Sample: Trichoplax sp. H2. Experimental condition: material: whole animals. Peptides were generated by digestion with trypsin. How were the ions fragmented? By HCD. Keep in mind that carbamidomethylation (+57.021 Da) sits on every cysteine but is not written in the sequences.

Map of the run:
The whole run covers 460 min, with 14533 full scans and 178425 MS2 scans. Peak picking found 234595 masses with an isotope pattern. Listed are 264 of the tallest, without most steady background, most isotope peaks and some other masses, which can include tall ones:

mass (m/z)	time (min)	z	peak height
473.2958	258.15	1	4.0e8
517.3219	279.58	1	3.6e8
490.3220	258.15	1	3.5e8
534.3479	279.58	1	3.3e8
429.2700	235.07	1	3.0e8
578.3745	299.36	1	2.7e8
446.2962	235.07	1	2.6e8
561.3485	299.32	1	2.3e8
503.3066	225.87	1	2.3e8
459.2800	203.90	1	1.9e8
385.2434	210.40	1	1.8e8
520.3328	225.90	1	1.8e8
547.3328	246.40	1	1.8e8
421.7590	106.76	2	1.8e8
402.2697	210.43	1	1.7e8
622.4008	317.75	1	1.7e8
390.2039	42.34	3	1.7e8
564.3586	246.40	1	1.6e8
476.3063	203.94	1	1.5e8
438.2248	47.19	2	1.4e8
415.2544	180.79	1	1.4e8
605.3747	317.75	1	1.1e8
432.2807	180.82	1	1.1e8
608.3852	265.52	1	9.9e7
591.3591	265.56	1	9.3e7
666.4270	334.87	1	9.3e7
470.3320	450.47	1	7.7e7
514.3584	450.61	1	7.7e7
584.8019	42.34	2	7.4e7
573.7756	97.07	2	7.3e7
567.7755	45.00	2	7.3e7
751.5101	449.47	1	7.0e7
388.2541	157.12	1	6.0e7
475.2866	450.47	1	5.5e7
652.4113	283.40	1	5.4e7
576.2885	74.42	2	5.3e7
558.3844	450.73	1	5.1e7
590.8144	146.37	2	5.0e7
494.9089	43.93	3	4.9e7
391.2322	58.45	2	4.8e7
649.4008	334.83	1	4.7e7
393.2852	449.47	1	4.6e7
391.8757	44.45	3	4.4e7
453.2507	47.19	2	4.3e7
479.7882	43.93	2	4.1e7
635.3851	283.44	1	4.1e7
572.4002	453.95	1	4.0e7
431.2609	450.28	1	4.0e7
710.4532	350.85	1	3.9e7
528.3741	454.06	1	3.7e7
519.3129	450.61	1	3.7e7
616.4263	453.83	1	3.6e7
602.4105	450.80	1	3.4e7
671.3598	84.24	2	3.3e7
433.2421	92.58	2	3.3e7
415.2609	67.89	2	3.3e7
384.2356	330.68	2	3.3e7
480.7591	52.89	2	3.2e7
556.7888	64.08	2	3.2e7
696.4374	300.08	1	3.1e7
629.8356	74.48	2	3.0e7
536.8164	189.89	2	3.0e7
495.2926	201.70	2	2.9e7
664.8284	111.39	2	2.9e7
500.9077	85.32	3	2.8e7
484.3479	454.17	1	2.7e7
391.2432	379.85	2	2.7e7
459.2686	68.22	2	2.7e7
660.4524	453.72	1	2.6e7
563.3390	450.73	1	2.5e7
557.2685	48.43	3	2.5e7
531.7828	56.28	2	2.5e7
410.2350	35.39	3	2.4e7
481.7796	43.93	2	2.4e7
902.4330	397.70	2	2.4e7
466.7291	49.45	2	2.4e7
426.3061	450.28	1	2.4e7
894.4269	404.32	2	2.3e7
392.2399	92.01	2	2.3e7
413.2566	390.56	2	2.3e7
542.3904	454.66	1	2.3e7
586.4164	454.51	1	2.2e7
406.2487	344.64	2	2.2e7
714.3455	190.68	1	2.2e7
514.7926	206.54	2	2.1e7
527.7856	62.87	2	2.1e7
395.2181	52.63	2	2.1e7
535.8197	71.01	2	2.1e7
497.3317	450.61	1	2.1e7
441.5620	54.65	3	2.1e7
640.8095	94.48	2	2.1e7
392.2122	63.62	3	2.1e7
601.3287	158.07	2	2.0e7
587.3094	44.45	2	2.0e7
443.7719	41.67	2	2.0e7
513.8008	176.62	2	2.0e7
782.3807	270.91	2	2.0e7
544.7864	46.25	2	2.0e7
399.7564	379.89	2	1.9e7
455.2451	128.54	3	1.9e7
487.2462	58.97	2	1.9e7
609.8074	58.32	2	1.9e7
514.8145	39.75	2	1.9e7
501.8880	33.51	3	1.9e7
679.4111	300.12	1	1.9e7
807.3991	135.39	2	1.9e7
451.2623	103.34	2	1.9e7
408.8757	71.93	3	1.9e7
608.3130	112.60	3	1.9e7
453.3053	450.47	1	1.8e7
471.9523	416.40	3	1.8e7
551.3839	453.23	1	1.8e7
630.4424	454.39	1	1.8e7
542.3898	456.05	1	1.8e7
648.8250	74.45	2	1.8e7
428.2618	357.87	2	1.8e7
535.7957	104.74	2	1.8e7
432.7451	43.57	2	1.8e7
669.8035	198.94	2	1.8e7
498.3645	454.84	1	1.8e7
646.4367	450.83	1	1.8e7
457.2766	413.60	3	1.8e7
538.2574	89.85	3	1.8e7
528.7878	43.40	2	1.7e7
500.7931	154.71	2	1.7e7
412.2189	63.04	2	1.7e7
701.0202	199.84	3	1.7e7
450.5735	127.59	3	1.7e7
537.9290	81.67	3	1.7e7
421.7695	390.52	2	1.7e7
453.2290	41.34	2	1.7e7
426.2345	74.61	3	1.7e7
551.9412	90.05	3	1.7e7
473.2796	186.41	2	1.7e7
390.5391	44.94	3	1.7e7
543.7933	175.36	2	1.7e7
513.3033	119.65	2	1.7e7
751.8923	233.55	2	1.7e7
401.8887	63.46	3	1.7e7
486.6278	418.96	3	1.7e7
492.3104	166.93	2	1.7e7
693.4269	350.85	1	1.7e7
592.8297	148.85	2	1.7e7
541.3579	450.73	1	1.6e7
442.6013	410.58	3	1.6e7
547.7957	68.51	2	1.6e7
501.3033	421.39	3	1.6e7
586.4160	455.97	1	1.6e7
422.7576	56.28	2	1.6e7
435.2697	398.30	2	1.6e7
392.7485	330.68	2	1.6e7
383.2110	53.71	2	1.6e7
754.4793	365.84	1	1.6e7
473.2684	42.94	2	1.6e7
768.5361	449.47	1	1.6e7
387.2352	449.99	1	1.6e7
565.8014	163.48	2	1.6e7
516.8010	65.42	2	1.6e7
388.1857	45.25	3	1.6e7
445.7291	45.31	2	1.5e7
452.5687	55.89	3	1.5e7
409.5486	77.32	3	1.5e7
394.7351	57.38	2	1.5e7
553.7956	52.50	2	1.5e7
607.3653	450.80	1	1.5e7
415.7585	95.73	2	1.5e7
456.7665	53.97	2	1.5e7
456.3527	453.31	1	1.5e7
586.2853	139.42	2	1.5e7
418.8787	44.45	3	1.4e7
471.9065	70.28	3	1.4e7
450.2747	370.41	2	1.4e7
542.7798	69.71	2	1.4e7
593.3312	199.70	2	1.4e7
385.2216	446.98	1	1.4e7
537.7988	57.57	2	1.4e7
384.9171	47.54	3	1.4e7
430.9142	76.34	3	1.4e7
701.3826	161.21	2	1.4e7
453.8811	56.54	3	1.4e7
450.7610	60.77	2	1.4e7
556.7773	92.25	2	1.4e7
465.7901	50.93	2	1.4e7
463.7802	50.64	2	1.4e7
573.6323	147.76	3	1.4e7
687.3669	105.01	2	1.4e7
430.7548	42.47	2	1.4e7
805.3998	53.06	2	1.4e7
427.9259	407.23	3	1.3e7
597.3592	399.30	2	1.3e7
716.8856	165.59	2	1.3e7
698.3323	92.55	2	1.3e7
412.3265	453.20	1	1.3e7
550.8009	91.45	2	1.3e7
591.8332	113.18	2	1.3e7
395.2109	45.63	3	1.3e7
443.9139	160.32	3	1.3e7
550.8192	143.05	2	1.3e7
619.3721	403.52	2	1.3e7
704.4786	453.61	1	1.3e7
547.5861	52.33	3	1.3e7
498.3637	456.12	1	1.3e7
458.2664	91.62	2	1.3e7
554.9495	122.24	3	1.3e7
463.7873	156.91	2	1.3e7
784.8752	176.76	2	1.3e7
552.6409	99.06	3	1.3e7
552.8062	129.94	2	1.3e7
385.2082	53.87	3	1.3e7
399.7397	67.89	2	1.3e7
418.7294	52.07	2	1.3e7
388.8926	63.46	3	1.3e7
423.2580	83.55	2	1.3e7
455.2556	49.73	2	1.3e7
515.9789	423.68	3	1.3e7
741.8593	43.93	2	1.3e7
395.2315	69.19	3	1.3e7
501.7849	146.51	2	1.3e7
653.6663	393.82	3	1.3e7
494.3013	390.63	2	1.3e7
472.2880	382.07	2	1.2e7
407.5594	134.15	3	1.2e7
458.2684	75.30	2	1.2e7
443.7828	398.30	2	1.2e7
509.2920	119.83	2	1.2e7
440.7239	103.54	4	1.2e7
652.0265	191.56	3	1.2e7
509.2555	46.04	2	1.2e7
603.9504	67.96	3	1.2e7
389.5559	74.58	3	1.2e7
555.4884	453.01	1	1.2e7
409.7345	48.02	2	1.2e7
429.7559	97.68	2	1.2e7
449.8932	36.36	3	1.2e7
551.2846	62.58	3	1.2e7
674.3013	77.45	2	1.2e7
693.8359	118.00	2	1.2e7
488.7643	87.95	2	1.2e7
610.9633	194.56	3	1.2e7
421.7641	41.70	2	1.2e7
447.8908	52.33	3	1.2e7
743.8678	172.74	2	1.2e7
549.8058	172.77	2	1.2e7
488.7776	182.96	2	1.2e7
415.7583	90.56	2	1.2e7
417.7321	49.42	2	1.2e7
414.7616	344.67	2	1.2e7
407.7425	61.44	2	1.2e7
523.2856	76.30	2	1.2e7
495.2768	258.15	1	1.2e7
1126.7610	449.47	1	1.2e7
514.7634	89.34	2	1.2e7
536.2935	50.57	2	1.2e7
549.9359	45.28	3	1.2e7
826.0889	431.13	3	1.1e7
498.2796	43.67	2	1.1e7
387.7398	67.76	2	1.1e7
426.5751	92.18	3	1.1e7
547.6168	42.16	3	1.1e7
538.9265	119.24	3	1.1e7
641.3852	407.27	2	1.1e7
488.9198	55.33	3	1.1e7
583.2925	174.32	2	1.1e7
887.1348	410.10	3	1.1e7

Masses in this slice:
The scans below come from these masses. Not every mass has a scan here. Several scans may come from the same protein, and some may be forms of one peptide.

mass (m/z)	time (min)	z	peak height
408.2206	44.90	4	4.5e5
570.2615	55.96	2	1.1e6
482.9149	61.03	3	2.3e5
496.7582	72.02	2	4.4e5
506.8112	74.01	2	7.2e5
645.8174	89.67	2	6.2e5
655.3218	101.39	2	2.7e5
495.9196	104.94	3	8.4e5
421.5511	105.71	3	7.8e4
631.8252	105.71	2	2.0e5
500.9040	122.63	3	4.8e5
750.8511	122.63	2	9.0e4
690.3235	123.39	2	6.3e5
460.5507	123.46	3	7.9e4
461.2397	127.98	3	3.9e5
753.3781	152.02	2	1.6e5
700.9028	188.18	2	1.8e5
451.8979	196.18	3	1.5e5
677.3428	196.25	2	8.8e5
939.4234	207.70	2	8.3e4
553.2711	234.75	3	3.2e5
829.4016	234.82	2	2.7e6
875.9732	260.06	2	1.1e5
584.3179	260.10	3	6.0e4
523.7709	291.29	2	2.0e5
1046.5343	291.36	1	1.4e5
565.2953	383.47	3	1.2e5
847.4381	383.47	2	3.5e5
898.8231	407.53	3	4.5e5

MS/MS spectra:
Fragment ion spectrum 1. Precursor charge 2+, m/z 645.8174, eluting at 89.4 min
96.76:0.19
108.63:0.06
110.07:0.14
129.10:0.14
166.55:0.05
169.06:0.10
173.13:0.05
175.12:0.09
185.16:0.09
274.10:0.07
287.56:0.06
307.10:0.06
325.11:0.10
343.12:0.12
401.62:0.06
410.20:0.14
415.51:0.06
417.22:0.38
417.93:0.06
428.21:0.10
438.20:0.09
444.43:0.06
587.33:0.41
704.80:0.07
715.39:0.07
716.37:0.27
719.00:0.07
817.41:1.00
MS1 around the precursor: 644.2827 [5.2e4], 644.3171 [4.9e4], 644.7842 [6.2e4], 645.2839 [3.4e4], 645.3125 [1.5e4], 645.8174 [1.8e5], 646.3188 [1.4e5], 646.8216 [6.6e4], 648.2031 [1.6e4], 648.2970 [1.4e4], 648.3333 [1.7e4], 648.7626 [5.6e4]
Assigned peaks:
169.06,b2-H2O
175.12,y1
274.10,b3
343.12,b4-H2O
417.22,y4
587.33,y6
716.37,y7
817.41,y8
Best candidate: EGSSITEGIGQGR (0.99)

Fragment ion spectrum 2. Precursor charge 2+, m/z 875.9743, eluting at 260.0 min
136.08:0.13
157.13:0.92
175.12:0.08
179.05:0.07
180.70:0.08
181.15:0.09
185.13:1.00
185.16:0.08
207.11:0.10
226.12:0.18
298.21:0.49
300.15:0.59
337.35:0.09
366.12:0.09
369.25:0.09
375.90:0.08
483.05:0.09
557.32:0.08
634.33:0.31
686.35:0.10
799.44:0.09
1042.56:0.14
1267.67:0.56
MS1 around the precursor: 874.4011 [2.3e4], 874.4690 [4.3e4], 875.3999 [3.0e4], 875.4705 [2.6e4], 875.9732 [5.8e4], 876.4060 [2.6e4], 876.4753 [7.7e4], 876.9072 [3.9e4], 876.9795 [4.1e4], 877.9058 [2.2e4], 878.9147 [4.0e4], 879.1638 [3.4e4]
Assigned peaks:
136.08,imm(Y)
157.13,a2
185.13,b2
226.12,PQ internal
298.21,b3
300.15,LAD internal
369.25,b4
634.33,y11^2
686.35,y5
799.44,y6
1042.56,y9
1267.67,y11
Best candidate: AILADPQGSVLYNYVK (0.90)

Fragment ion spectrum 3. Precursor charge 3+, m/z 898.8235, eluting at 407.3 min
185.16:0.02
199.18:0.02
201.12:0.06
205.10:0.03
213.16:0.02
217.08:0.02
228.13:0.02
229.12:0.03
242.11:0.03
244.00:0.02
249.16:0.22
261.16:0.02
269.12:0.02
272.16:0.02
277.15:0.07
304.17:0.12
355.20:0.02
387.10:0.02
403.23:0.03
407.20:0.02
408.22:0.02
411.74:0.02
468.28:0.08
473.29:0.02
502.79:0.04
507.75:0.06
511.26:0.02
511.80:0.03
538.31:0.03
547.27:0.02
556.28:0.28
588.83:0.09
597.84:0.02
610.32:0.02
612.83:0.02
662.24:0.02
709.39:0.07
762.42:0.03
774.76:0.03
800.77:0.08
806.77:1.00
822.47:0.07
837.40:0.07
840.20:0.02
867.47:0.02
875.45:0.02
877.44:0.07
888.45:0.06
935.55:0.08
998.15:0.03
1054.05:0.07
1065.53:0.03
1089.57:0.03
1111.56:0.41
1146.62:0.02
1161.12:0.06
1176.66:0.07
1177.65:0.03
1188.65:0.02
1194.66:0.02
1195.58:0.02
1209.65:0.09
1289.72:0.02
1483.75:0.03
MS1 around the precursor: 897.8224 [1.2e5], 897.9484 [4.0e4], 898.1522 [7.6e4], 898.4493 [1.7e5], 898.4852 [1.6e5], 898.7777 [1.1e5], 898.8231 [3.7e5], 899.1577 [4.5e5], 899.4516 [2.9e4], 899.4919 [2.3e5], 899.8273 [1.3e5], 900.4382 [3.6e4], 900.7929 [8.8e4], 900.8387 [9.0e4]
Assigned peaks:
249.16,a2
277.15,b2
407.20,y3
507.75,y8^2
547.27,y9-H2O^2
556.28,y9^2
610.32,PPSTQV internal
612.83,y10^2
762.42,y6
806.77,y22^3
877.44,y7
1111.56,y9
1161.12,y21^2
1194.66,b11-NH3
1209.65,y22^2
1483.75,y13
Best candidate: YLPPSTQVVLLSATLPHDILEMTR (0.90)

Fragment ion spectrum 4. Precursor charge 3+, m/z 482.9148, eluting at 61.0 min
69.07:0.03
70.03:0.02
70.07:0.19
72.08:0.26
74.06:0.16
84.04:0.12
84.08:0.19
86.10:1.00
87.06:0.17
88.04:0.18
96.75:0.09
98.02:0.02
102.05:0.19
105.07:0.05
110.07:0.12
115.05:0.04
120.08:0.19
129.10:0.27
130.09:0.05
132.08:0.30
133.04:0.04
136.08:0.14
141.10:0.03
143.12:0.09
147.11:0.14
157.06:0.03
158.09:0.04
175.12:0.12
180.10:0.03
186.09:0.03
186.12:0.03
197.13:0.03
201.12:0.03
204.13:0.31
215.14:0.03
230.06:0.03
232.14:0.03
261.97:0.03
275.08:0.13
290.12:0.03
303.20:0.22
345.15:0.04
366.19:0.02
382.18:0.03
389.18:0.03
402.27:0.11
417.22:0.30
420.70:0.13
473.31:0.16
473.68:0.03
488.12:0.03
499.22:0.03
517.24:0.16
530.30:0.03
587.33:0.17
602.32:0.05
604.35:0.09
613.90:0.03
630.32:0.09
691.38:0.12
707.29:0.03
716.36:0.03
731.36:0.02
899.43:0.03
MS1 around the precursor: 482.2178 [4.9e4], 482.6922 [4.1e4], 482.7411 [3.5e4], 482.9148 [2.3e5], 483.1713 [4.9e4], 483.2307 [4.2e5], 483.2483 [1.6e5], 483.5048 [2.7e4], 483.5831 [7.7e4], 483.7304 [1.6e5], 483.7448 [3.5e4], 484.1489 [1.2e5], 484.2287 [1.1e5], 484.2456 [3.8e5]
Compared with scan 1, this peptide measures about 156.10 Da heavier. The peaks in common include that scan's y1, y4, y6 and y7.
Assigned peaks:
74.06,imm(T)
84.04,imm(E-H2O)
86.10,imm(L/I)
102.05,imm(E)
158.09,y1-NH3
175.12,y1
232.14,y2
366.19,b7^2
417.22,y4
499.22,b5-H2O
517.24,b5
530.30,y5
587.33,y6
602.32,a6
630.32,b6
716.36,y7
731.36,b7
899.43,b9-H2O
Best candidate: REGSSITEGIGQGR (0.99)
Another precursor seems to contribute: NCSMAVVGK, 2+, precursor 483.23. Ions: y1 147.11, y2 204.13, b2 275.08, y3 303.20, y4 402.27, y5 473.31, y6 604.35, y7 691.38

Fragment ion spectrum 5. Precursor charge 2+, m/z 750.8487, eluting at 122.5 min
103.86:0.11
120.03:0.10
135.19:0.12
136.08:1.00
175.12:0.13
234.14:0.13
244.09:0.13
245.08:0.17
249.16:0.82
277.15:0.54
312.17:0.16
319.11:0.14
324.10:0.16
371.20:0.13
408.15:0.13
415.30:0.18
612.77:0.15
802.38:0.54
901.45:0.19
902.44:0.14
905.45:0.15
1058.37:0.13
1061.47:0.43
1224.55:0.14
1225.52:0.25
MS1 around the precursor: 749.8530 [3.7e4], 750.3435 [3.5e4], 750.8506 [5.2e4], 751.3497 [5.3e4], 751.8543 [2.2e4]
Assigned peaks:
136.08,imm(Y)
234.14,y2
249.16,a2
277.15,b2
319.11,SCA internal
324.10,YC internal
371.20,y3
612.77,y10^2
802.38,y7
901.45,y8
1061.47,y9
1224.55,y10
Best candidate: LYYCVSCAIHSK (0.99)

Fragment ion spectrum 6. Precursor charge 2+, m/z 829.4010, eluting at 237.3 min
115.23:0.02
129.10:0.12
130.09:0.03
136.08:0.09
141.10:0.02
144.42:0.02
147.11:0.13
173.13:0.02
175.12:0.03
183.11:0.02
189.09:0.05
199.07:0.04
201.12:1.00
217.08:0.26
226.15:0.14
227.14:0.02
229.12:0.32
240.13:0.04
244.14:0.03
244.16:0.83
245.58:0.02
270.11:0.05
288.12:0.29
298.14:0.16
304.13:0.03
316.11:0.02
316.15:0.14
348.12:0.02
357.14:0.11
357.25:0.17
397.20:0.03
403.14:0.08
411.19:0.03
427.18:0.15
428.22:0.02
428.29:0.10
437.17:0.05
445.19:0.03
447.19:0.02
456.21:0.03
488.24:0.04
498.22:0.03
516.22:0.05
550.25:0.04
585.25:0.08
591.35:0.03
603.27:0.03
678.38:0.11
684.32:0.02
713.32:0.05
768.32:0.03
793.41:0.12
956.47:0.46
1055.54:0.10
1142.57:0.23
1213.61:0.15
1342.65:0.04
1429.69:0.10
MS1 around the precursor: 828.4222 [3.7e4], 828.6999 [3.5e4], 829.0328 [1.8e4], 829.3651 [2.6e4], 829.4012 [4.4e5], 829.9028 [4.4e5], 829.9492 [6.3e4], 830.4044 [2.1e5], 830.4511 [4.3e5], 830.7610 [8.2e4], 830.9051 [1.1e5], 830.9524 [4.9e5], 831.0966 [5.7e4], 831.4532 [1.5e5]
Assigned peaks:
129.10,y1-H2O
130.09,y1-NH3
136.08,imm(Y)
147.11,y1
189.09,SE-CO internal
199.07,SE-H2O internal
201.12,a2
217.08,SE internal
226.15,y2-H2O
227.14,y2-NH3
229.12,b2
244.16,y2
270.11,SEA-H2O internal
288.12,SEA internal
298.14,b3-H2O
316.15,b3
357.25,y3
397.20,y7^2
427.18,b4-H2O
428.29,y4
437.17,DSYA internal
445.19,b4
498.22,b5-H2O
516.22,b5
585.25,b6-H2O
591.35,y5
603.27,b6
678.38,y6
684.32,b7-H2O
793.41,y7
956.47,y8
1055.54,y9
1142.57,y10
1213.61,y11
1342.65,y12
1429.69,y13
Best candidate: DISEASVYDSYALPK (0.99)

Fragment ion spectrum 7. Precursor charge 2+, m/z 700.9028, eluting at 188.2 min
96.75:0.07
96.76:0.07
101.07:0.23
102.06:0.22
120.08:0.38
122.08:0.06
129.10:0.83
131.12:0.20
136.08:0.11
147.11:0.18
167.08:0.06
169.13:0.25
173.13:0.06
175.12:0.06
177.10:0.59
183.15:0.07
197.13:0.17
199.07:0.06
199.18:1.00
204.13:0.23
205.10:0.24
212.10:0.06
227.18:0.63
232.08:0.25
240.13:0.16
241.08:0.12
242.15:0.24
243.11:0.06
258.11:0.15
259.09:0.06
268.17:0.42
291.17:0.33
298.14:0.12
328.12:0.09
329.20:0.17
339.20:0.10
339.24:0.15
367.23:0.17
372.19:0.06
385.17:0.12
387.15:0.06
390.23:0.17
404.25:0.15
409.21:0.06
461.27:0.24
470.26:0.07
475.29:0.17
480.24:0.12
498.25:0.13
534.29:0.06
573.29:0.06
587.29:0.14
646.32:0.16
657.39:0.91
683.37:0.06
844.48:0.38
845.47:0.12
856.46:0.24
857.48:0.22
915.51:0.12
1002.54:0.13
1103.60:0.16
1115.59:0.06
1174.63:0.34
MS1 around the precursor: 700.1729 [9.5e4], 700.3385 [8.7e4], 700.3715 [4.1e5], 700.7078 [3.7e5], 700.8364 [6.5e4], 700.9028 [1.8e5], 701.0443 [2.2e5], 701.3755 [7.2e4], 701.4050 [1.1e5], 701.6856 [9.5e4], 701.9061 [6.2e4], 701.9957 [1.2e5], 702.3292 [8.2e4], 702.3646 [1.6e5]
Assigned peaks:
102.06,imm(E)
129.10,y1-H2O
147.11,y1
199.18,a2
227.18,b2
298.14,APE internal
385.17,SAPE internal
498.25,PETGL internal
844.48,y8
915.51,y9
1002.54,y10
1103.60,y11
1174.63,y12
Best candidate: LIATSAPETGLLSK (0.90)
Another precursor seems to contribute: GFEKPSPIQEESIPVAVSGK, 3+, precursor 700.37. Ions: y2 204.13, b2 205.10, y3 291.17, y4 390.23, y5 461.27, b6 646.32, y7 657.39, b8 856.46, y11 1115.59

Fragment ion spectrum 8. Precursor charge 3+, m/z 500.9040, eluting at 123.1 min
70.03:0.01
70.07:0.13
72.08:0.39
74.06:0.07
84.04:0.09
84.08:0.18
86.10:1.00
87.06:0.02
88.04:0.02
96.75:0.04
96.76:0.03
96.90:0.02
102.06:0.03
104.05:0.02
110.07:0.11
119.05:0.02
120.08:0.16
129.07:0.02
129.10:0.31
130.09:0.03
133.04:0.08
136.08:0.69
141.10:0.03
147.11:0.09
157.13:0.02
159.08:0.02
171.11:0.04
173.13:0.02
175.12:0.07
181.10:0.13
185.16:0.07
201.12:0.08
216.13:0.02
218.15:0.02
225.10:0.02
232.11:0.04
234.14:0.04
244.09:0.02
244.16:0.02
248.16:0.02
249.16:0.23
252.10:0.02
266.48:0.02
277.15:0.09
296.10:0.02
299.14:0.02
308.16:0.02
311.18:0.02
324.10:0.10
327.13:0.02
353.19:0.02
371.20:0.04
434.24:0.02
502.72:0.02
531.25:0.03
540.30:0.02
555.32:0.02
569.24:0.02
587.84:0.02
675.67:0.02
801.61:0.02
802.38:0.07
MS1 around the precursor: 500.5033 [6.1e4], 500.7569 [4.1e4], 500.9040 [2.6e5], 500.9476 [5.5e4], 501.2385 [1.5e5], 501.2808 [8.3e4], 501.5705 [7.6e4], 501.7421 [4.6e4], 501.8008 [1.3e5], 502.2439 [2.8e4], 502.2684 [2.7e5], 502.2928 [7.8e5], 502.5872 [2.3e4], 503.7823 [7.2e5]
The same neutral mass as scan 5, in a different charge state. Recurring here: that scan's b2, y2, y3 and y7.
Assigned peaks:
72.08,imm(V)
74.06,y1^2
84.08,imm(K-NH3)
86.10,imm(L/I)
110.07,imm(H)
129.10,y1-H2O
130.09,y1-NH3
133.04,imm(C(cam))
136.08,imm(Y)
147.11,y1
216.13,y2-H2O
225.10,HS internal
234.14,y2
249.16,a2
277.15,b2
296.10,YC-CO internal
299.14,YY-CO internal
324.10,YC internal
327.13,YY internal
353.19,y3-H2O
371.20,y3
531.25,y9^2
555.32,y5
802.38,y7
Best candidate: LYYCVSCAIHSK (0.99)

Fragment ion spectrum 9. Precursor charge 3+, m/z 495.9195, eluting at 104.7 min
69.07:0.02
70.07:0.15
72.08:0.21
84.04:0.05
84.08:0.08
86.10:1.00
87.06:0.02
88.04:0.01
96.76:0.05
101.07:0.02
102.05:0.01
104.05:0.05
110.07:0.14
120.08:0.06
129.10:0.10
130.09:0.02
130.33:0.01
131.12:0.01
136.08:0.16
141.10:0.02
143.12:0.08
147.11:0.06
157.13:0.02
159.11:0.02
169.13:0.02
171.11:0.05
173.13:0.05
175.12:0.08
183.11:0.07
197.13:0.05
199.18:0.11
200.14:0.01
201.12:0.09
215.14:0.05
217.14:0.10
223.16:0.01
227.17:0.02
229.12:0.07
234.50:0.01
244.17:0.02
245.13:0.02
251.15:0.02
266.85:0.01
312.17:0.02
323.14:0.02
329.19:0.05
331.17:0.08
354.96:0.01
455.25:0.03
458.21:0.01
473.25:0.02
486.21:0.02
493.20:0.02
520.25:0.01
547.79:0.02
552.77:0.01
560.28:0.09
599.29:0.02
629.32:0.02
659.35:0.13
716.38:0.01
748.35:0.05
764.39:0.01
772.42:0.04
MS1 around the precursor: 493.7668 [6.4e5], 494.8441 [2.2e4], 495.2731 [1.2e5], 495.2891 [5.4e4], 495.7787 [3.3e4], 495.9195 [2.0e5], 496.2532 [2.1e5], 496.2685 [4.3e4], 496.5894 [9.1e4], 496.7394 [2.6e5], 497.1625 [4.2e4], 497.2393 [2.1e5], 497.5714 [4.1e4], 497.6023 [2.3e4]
Assigned peaks:
70.07,imm(P)
72.08,imm(V)
84.04,imm(Q-NH3)
86.10,imm(L/I)
88.04,imm(D)
101.07,imm(Q)
110.07,imm(H)
136.08,imm(Y)
175.12,y1
201.12,a2
223.16,HI-CO internal
229.12,b2
251.15,HI internal
312.17,y3-NH3
323.14,GQH internal
329.19,y3
455.25,y9^2
473.25,y5
486.21,YGQH internal
547.79,y11^2
560.28,y6
629.32,y12^2
659.35,y7
772.42,y8
Best candidate: LDYGQHIVSGSPGR (0.99)

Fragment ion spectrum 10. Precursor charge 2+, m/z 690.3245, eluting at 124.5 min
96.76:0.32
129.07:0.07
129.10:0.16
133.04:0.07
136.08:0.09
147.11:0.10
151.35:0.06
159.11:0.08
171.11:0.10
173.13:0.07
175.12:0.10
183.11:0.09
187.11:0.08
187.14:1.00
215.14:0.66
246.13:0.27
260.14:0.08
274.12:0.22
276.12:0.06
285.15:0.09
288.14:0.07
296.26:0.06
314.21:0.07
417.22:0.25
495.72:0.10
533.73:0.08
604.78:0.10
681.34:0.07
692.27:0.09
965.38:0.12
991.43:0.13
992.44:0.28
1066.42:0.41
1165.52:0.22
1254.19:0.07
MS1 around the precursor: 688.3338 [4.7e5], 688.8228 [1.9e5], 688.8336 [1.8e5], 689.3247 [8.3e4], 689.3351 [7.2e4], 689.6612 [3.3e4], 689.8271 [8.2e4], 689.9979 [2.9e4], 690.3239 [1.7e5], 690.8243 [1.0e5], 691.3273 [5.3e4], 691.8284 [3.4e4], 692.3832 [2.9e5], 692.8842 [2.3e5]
Assigned peaks:
133.04,imm(C(cam))
175.12,y1
187.14,a2
215.14,b2
246.13,CL-CO internal
274.12,CL internal
314.21,b3
417.22,y4
533.73,y9^2
692.27,y6
965.38,y8
1066.42,y9
1165.52,y10
Best candidate: TIVTCLCDGGQR (0.99)

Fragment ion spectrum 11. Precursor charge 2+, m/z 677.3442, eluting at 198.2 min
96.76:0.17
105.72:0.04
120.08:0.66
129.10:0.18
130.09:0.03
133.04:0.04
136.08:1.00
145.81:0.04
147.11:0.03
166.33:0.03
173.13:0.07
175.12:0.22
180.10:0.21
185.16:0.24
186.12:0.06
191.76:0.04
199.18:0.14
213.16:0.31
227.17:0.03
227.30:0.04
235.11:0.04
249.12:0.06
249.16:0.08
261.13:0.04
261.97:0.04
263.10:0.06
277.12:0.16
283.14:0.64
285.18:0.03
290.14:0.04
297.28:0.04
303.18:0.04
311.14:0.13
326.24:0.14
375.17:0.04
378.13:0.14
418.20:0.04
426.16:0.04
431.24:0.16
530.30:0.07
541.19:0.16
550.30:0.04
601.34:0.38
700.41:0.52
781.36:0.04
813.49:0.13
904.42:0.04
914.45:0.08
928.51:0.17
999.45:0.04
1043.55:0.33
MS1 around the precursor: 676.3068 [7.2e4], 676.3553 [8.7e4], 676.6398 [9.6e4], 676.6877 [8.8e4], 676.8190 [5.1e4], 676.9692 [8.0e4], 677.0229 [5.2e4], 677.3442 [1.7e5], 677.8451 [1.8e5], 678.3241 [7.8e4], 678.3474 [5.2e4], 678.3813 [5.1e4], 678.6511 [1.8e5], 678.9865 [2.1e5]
Assigned peaks:
120.08,imm(F)
136.08,imm(Y)
175.12,y1
185.16,IV-CO internal
213.16,IV internal
235.11,FD-CO internal
263.10,FD internal
283.14,a2
303.18,y2
311.14,b2
378.13,FDD internal
426.16,b3
431.24,y3
530.30,y4
541.19,b4
601.34,y5
700.41,y6
813.49,y7
928.51,y8
1043.55,y9
Best candidate: YFDDIVAVQQR (0.99)

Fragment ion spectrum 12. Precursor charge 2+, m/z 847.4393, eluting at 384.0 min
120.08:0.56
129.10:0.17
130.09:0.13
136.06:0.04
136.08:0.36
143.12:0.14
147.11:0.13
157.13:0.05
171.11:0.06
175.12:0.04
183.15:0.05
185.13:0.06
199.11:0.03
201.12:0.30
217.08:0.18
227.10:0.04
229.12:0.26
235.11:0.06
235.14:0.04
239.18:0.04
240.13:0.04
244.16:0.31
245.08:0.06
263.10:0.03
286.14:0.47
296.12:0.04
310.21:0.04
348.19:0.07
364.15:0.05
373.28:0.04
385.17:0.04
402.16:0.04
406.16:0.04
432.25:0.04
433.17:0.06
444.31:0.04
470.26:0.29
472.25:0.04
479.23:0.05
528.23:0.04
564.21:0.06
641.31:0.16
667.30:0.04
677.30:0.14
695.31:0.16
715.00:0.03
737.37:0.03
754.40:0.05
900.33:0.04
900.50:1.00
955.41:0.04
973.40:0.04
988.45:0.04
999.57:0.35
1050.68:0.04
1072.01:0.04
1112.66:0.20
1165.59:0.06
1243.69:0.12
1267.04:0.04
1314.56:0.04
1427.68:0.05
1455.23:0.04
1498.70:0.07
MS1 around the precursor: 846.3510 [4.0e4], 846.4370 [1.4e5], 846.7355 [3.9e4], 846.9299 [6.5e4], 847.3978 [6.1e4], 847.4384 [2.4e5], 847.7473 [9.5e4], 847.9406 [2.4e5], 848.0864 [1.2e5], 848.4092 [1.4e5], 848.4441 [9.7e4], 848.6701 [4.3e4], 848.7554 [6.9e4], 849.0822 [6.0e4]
Assigned peaks:
120.08,imm(F)
129.10,y1-H2O
130.09,y1-NH3
147.11,y1
157.13,AL-CO internal
185.13,AL internal
199.11,PE-CO internal
217.08,b2
227.10,PE internal
235.11,FS internal
263.10,DF internal
310.21,LVP internal
364.15,b3
373.28,y3
433.17,b4-H2O
444.31,y4
479.23,FSML internal
528.23,PETEA internal
564.21,b5-H2O
641.31,PETEAL internal
677.30,b6-H2O
695.31,b6
900.50,y8
999.57,y9
1112.66,y10
1243.69,y11
Best candidate: TDFSMLVPETEALLK (0.99)

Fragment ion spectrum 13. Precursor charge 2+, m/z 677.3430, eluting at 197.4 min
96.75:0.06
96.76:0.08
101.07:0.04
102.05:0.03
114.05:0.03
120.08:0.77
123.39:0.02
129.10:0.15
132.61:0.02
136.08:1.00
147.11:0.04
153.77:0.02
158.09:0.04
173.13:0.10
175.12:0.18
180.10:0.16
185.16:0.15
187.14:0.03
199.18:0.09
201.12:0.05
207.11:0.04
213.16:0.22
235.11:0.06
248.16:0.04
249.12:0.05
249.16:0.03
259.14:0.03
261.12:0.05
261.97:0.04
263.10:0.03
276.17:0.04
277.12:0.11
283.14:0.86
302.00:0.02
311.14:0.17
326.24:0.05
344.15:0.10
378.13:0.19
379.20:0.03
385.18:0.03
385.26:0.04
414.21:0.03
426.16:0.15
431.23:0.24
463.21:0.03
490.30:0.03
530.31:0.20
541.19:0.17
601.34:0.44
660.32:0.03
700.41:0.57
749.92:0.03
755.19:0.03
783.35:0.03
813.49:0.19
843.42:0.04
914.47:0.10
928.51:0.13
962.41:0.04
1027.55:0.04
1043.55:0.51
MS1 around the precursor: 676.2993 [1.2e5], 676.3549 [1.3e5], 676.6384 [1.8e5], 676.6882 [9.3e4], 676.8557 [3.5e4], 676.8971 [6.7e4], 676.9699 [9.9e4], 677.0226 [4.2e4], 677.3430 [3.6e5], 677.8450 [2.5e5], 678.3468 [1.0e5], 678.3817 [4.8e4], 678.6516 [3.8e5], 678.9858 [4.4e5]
The same precursor as scan 11. The peaks in common include scan 11's b4, y1, y3, y4, y5, y6, y7 and y9.
Assigned peaks:
101.07,imm(Q)
120.08,imm(F)
136.08,imm(Y)
158.09,y1-NH3
175.12,y1
185.16,IV-CO internal
213.16,IV internal
235.11,FD-CO internal
263.10,FD internal
283.14,a2
311.14,b2
344.15,DDI internal
378.13,FDD internal
414.21,y3-NH3
426.16,b3
431.23,y3
530.31,y4
541.19,b4
601.34,y5
700.41,y6
813.49,y7
1043.55,y9
Best candidate: YFDDIVAVQQR (0.99)

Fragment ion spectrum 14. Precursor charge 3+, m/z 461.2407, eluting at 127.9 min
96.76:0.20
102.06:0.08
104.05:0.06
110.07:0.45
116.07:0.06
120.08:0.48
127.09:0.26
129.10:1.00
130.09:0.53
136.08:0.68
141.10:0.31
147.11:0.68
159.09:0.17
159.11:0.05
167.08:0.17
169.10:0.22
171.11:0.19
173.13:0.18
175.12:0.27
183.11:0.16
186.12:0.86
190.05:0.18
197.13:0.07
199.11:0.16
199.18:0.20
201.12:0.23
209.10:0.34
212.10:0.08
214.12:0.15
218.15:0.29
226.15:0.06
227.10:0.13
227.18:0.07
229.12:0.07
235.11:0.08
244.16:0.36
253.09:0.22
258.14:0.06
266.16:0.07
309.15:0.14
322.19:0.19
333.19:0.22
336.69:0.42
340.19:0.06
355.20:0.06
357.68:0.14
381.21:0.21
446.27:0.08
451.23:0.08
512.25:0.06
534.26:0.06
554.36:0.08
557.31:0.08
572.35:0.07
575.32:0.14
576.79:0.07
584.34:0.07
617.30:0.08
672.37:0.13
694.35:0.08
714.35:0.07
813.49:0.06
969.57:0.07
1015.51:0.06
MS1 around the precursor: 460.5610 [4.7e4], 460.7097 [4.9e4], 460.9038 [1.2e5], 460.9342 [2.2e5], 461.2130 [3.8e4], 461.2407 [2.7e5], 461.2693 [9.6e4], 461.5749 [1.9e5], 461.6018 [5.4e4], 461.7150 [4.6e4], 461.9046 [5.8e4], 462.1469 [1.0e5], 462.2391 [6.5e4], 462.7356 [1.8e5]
Assigned peaks:
102.06,imm(E)
110.07,imm(H)
129.10,y1-H2O
130.09,y1-NH3
147.11,y1
159.09,imm(W)
209.10,b2
322.19,b3
333.19,y2
336.69,y5^2
340.19,PEI internal
446.27,y3
451.23,b4
534.26,b5-H2O
557.31,y4-H2O
575.32,y4
672.37,y5
Best candidate: AHIETTGPEIWK (0.99)

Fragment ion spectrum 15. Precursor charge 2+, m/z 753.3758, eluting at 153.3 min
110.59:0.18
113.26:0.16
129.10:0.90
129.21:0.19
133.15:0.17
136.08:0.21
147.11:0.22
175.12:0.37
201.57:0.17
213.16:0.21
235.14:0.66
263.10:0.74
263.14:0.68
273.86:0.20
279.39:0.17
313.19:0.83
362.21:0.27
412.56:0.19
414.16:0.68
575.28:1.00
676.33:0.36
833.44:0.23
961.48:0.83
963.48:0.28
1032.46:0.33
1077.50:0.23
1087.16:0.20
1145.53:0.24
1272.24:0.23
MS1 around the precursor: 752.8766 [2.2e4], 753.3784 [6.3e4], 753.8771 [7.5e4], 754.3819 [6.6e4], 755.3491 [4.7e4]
Assigned peaks: nothing assigned
Best candidate: no reliable match

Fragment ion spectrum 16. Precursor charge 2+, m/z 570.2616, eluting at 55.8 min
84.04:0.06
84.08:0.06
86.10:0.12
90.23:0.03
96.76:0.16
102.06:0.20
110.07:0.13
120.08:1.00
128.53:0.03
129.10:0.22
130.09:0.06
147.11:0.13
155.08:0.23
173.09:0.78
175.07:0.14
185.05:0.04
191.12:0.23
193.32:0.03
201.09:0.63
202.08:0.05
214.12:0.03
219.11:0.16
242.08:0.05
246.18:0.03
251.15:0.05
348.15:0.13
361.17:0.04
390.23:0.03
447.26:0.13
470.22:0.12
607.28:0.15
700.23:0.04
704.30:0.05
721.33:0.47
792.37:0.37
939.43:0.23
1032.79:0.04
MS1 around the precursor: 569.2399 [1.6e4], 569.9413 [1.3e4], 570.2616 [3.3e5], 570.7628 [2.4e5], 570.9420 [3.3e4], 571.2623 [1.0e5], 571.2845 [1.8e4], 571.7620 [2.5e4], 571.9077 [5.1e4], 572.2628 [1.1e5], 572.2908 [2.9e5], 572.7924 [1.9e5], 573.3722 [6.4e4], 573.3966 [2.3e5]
Assigned peaks:
84.04,imm(E-H2O)
84.08,imm(K-NH3)
102.06,imm(E)
120.08,imm(F)
129.10,y1-H2O
130.09,y1-NH3
147.11,y1
173.09,a2
191.12,FA-CO internal
201.09,b2
202.08,GGS internal
219.11,FA internal
246.18,y2
348.15,b3
361.17,y7^2
390.23,y4
447.26,y5
470.22,y9^2
607.28,y6
704.30,y7-NH3
721.33,y7
792.37,y8
939.43,y9
Best candidate: AEFANCGGSVK (0.99)

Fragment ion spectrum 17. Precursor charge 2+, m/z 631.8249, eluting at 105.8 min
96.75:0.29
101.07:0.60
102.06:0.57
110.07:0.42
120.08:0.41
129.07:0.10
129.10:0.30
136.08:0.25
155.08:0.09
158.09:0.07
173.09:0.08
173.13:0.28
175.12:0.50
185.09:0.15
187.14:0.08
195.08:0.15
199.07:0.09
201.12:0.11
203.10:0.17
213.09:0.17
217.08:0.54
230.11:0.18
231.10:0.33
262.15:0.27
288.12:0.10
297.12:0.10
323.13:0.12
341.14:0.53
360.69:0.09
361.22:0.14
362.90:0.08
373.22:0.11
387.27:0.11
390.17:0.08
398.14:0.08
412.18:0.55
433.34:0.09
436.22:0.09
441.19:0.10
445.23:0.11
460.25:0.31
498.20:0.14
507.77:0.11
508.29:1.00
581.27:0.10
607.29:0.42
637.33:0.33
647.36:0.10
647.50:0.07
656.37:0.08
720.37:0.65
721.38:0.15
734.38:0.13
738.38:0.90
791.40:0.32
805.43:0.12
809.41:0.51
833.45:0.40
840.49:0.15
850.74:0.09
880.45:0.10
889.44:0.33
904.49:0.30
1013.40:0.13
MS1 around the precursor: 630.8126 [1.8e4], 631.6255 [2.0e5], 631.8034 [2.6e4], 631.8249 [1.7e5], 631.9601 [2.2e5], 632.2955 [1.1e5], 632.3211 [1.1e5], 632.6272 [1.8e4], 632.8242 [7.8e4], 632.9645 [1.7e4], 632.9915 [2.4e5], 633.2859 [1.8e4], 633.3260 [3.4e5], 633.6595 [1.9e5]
Assigned peaks:
101.07,imm(Q)
102.06,a1
158.09,y1-NH3
175.12,y1
203.10,a2
213.09,b2-H2O
231.10,b2
341.14,b3-H2O
360.69,y6^2
373.22,y3
412.18,b4-H2O
460.25,y4
507.77,y9-H2O^2
607.29,y5
656.37,y6-CH4SO
720.37,y6
833.45,y7
840.49,y8-CH4SO
904.49,y8
Best candidate: ETQALIM(ox)SPTR (0.99)
Another precursor seems to contribute: VTHENSETDAATEFVSR, 3+, precursor 631.63. Ions: b2 201.12, y2 262.15, y3 361.22, y4 508.29, y5 637.33, y6 738.38, y7 809.41, y8 880.45

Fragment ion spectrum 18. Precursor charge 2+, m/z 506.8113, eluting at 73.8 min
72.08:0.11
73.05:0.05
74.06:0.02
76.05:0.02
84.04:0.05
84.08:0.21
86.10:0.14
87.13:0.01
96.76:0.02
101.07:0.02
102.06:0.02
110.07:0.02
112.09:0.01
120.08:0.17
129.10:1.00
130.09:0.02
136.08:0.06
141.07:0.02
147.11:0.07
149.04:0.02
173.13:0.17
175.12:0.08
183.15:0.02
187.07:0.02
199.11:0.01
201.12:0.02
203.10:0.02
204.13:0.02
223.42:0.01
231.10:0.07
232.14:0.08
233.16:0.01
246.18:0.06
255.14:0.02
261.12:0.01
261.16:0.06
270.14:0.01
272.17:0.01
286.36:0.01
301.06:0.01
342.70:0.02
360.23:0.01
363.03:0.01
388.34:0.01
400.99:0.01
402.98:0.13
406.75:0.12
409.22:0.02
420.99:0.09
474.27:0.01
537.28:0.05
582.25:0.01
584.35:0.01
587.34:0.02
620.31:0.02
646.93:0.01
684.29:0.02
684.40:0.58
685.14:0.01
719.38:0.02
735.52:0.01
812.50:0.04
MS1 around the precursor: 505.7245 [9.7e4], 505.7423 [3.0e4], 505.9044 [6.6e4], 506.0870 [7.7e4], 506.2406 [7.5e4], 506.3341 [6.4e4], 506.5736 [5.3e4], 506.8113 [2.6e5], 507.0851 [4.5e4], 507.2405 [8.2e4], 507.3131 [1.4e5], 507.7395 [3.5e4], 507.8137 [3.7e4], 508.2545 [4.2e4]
Assigned peaks:
84.04,imm(E-H2O)
84.08,imm(K-NH3)
86.10,imm(L/I)
102.06,imm(E)
112.09,imm(R-NH3)
173.13,a2
175.12,y1
201.12,b2
232.14,y2
342.70,y6^2
406.75,y7^2
474.27,y4
684.40,y6
812.50,y7
Best candidate: SIKPIIEGR (0.98)

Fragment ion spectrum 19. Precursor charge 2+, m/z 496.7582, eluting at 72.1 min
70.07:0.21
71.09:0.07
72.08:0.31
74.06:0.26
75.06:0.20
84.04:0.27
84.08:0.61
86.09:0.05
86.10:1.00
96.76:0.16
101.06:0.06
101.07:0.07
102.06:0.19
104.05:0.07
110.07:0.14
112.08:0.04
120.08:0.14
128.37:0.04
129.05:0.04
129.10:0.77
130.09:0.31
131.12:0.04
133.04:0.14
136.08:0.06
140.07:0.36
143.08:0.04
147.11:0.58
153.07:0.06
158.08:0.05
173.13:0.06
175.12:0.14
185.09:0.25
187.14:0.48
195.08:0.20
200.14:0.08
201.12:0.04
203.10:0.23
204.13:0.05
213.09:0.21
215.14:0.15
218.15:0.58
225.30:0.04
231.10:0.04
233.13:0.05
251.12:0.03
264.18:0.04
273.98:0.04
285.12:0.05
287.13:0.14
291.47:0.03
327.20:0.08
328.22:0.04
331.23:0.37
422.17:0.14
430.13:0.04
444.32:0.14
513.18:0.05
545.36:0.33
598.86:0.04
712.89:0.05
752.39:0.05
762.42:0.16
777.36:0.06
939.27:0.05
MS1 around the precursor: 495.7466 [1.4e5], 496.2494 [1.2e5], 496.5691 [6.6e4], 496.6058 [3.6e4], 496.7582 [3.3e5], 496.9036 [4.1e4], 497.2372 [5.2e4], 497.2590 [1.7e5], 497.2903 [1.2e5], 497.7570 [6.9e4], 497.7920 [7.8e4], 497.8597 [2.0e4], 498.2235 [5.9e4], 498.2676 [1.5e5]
Assigned peaks:
74.06,imm(T)
84.04,imm(E-H2O)
84.08,imm(K-NH3)
86.10,imm(L/I)
102.06,a1
129.10,y1-H2O
130.09,y1-NH3
133.04,imm(C(cam))
147.11,y1
200.14,y2-H2O
201.12,y2-NH3
203.10,a2
213.09,b2-H2O
218.15,y2
231.10,b2
264.18,y5-H2O^2
328.22,TIL internal
331.23,y3
444.32,y4
545.36,y5
762.42,y7
Best candidate: ETGCTILAK (0.99)

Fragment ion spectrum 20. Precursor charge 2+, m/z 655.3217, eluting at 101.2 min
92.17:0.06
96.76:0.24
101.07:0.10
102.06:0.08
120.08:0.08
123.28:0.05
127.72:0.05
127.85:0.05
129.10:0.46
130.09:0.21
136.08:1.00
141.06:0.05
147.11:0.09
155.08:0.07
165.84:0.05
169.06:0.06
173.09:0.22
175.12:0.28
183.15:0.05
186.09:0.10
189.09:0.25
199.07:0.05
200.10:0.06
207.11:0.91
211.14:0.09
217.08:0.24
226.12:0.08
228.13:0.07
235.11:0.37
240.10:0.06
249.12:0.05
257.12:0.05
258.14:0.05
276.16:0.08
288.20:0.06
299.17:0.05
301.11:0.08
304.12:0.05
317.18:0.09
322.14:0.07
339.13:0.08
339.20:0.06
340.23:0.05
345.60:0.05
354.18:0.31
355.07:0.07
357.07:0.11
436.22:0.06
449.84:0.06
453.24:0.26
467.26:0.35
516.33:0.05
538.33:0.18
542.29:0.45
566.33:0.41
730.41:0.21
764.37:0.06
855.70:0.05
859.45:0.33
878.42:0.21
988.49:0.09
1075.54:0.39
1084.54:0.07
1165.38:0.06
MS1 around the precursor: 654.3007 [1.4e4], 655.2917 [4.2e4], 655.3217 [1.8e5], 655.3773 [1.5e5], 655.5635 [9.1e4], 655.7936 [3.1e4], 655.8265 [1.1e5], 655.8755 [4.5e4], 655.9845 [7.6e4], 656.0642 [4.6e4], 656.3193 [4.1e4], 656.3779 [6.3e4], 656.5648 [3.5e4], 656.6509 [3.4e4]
Assigned peaks:
101.07,imm(Q)
102.06,imm(E)
136.08,imm(Y)
175.12,y1
207.11,a2
235.11,b2
288.20,y2
304.12,b3-H2O
322.14,b3
730.41,y6
859.45,y7
988.49,y8
1075.54,y9
Best candidate: AYSEESQNLIR (0.99)

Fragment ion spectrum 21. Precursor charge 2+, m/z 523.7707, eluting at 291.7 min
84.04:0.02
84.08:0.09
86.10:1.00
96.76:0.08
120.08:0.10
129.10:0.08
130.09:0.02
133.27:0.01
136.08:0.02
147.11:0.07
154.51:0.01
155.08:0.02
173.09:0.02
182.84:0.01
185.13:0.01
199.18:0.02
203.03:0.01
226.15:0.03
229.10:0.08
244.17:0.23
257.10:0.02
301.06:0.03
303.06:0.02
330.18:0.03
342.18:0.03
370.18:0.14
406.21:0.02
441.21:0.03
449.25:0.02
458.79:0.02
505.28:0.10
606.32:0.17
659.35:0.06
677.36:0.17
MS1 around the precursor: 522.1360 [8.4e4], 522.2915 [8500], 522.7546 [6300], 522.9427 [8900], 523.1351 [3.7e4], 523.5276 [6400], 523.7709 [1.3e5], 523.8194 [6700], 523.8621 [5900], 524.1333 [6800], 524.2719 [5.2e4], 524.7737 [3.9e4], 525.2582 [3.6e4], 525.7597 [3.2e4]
Assigned peaks:
84.08,imm(K-NH3)
129.10,y1-H2O
130.09,y1-NH3
136.08,imm(Y)
147.11,y1
441.21,y3
505.28,b4
606.32,b5
Best candidate: KVYNTMYK (0.90)

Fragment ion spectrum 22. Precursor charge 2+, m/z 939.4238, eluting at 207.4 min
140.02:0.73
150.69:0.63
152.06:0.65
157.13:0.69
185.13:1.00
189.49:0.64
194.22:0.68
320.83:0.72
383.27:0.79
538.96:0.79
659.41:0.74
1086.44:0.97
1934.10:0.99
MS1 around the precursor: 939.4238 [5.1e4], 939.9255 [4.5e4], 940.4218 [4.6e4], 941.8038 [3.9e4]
Assigned peaks:
157.13,a2
185.13,b2
1086.44,y8
Best candidate: LAANSTSFFLCDM(ox)QEK (0.60)

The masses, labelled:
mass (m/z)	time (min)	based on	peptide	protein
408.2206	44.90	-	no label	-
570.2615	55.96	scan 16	AEFANCGGSVK	Cysteine synthase 1 (B3RT96)
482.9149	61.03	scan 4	REGSSITEGIGQGR	Cysteine synthase 1 (B3RT96)
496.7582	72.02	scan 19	ETGCTILAK	Cysteine synthase 1 (B3RT96)
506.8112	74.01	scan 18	SIKPIIEGR	RNA helicase (B3SAG4)
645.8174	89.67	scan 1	EGSSITEGIGQGR	Cysteine synthase 1 (B3RT96)
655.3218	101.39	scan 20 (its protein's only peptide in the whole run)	AYSEESQNLIR	Expressed protein (B3RZH5) (rests on one peptide)
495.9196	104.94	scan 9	LDYGQHIVSGSPGR	RNA helicase (B3SAG4)
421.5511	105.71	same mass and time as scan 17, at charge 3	ETQALIM(ox)SPTR	RNA helicase (B3SAG4)
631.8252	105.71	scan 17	ETQALIM(ox)SPTR	RNA helicase (B3SAG4)
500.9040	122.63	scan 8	LYYCVSCAIHSK	40S ribosomal protein S26 (B3RMR3)
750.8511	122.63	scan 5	LYYCVSCAIHSK	40S ribosomal protein S26 (B3RMR3)
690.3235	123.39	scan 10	TIVTCLCDGGQR	Cysteine synthase 1 (B3RT96)
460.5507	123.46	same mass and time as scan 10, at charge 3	TIVTCLCDGGQR	Cysteine synthase 1 (B3RT96)
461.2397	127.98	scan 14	AHIETTGPEIWK	Cysteine synthase 1 (B3RT96)
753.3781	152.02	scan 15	no label	-
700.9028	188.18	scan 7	LIATSAPETGLLSK	Isochorismatase-like domain-containing protein (B3RI67)
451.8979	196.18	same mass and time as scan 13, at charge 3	YFDDIVAVQQR	Isochorismatase-like domain-containing protein (B3RI67)
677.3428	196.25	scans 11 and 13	YFDDIVAVQQR	Isochorismatase-like domain-containing protein (B3RI67)
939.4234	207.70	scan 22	LAANSTSFFLCDM(ox)QEK (uncertain)	Isochorismatase-like domain-containing protein (B3RI67), if the peptide is right
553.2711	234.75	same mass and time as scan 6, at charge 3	DISEASVYDSYALPK	40S ribosomal protein S26 (B3RMR3)
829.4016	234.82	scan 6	DISEASVYDSYALPK	40S ribosomal protein S26 (B3RMR3)
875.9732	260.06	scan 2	AILADPQGSVLYNYVK	Cysteine synthase 1 (B3RT96)
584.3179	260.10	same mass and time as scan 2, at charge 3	AILADPQGSVLYNYVK	Cysteine synthase 1 (B3RT96)
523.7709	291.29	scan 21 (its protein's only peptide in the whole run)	KVYNTMYK	Origin recognition complex subunit 6 (B3S7E8) (rests on one peptide)
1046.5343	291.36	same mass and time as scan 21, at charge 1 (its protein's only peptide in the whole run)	KVYNTMYK	Origin recognition complex subunit 6 (B3S7E8) (rests on one peptide)
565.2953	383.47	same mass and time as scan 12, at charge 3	TDFSMLVPETEALLK	Isochorismatase-like domain-containing protein (B3RI67)
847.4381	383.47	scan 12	TDFSMLVPETEALLK	Isochorismatase-like domain-containing protein (B3RI67)
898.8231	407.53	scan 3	YLPPSTQVVLLSATLPHDILEMTR	RNA helicase (B3SAG4)

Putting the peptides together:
- Scans 1, 2, 4, 10, 14, 16 and 19: 7 peptides of Cysteine synthase 1 (TRIADDRAFT_50088, B3RT96, Trichoplax adhaerens). These scans cover residues 16-35, 146-157, 192-207, 214-227 and 286-297 of its 326 residues.
- Scans 3, 9, 17 and 18: 4 peptides of RNA helicase (TRIADDRAFT_38398, B3SAG4, Trichoplax adhaerens). These scans cover residues 58-66, 96-106, 143-156 and 197-220 of its 401 residues.
- Scans 5, 6 and 8: 2 peptides of 40S ribosomal protein S26 (TRIADDRAFT_37138, B3RMR3, Trichoplax adhaerens). These scans cover residues 52-66 and 71-82 of its 116 residues.
- Scans 7, 11, 12 and 13: 3 peptides of Isochorismatase-like domain-containing protein (TRIADDRAFT_20253, B3RI67, Trichoplax adhaerens). These scans cover residues 33-43, 84-98 and 185-198 of its 199 residues. Scan 22 may belong here too.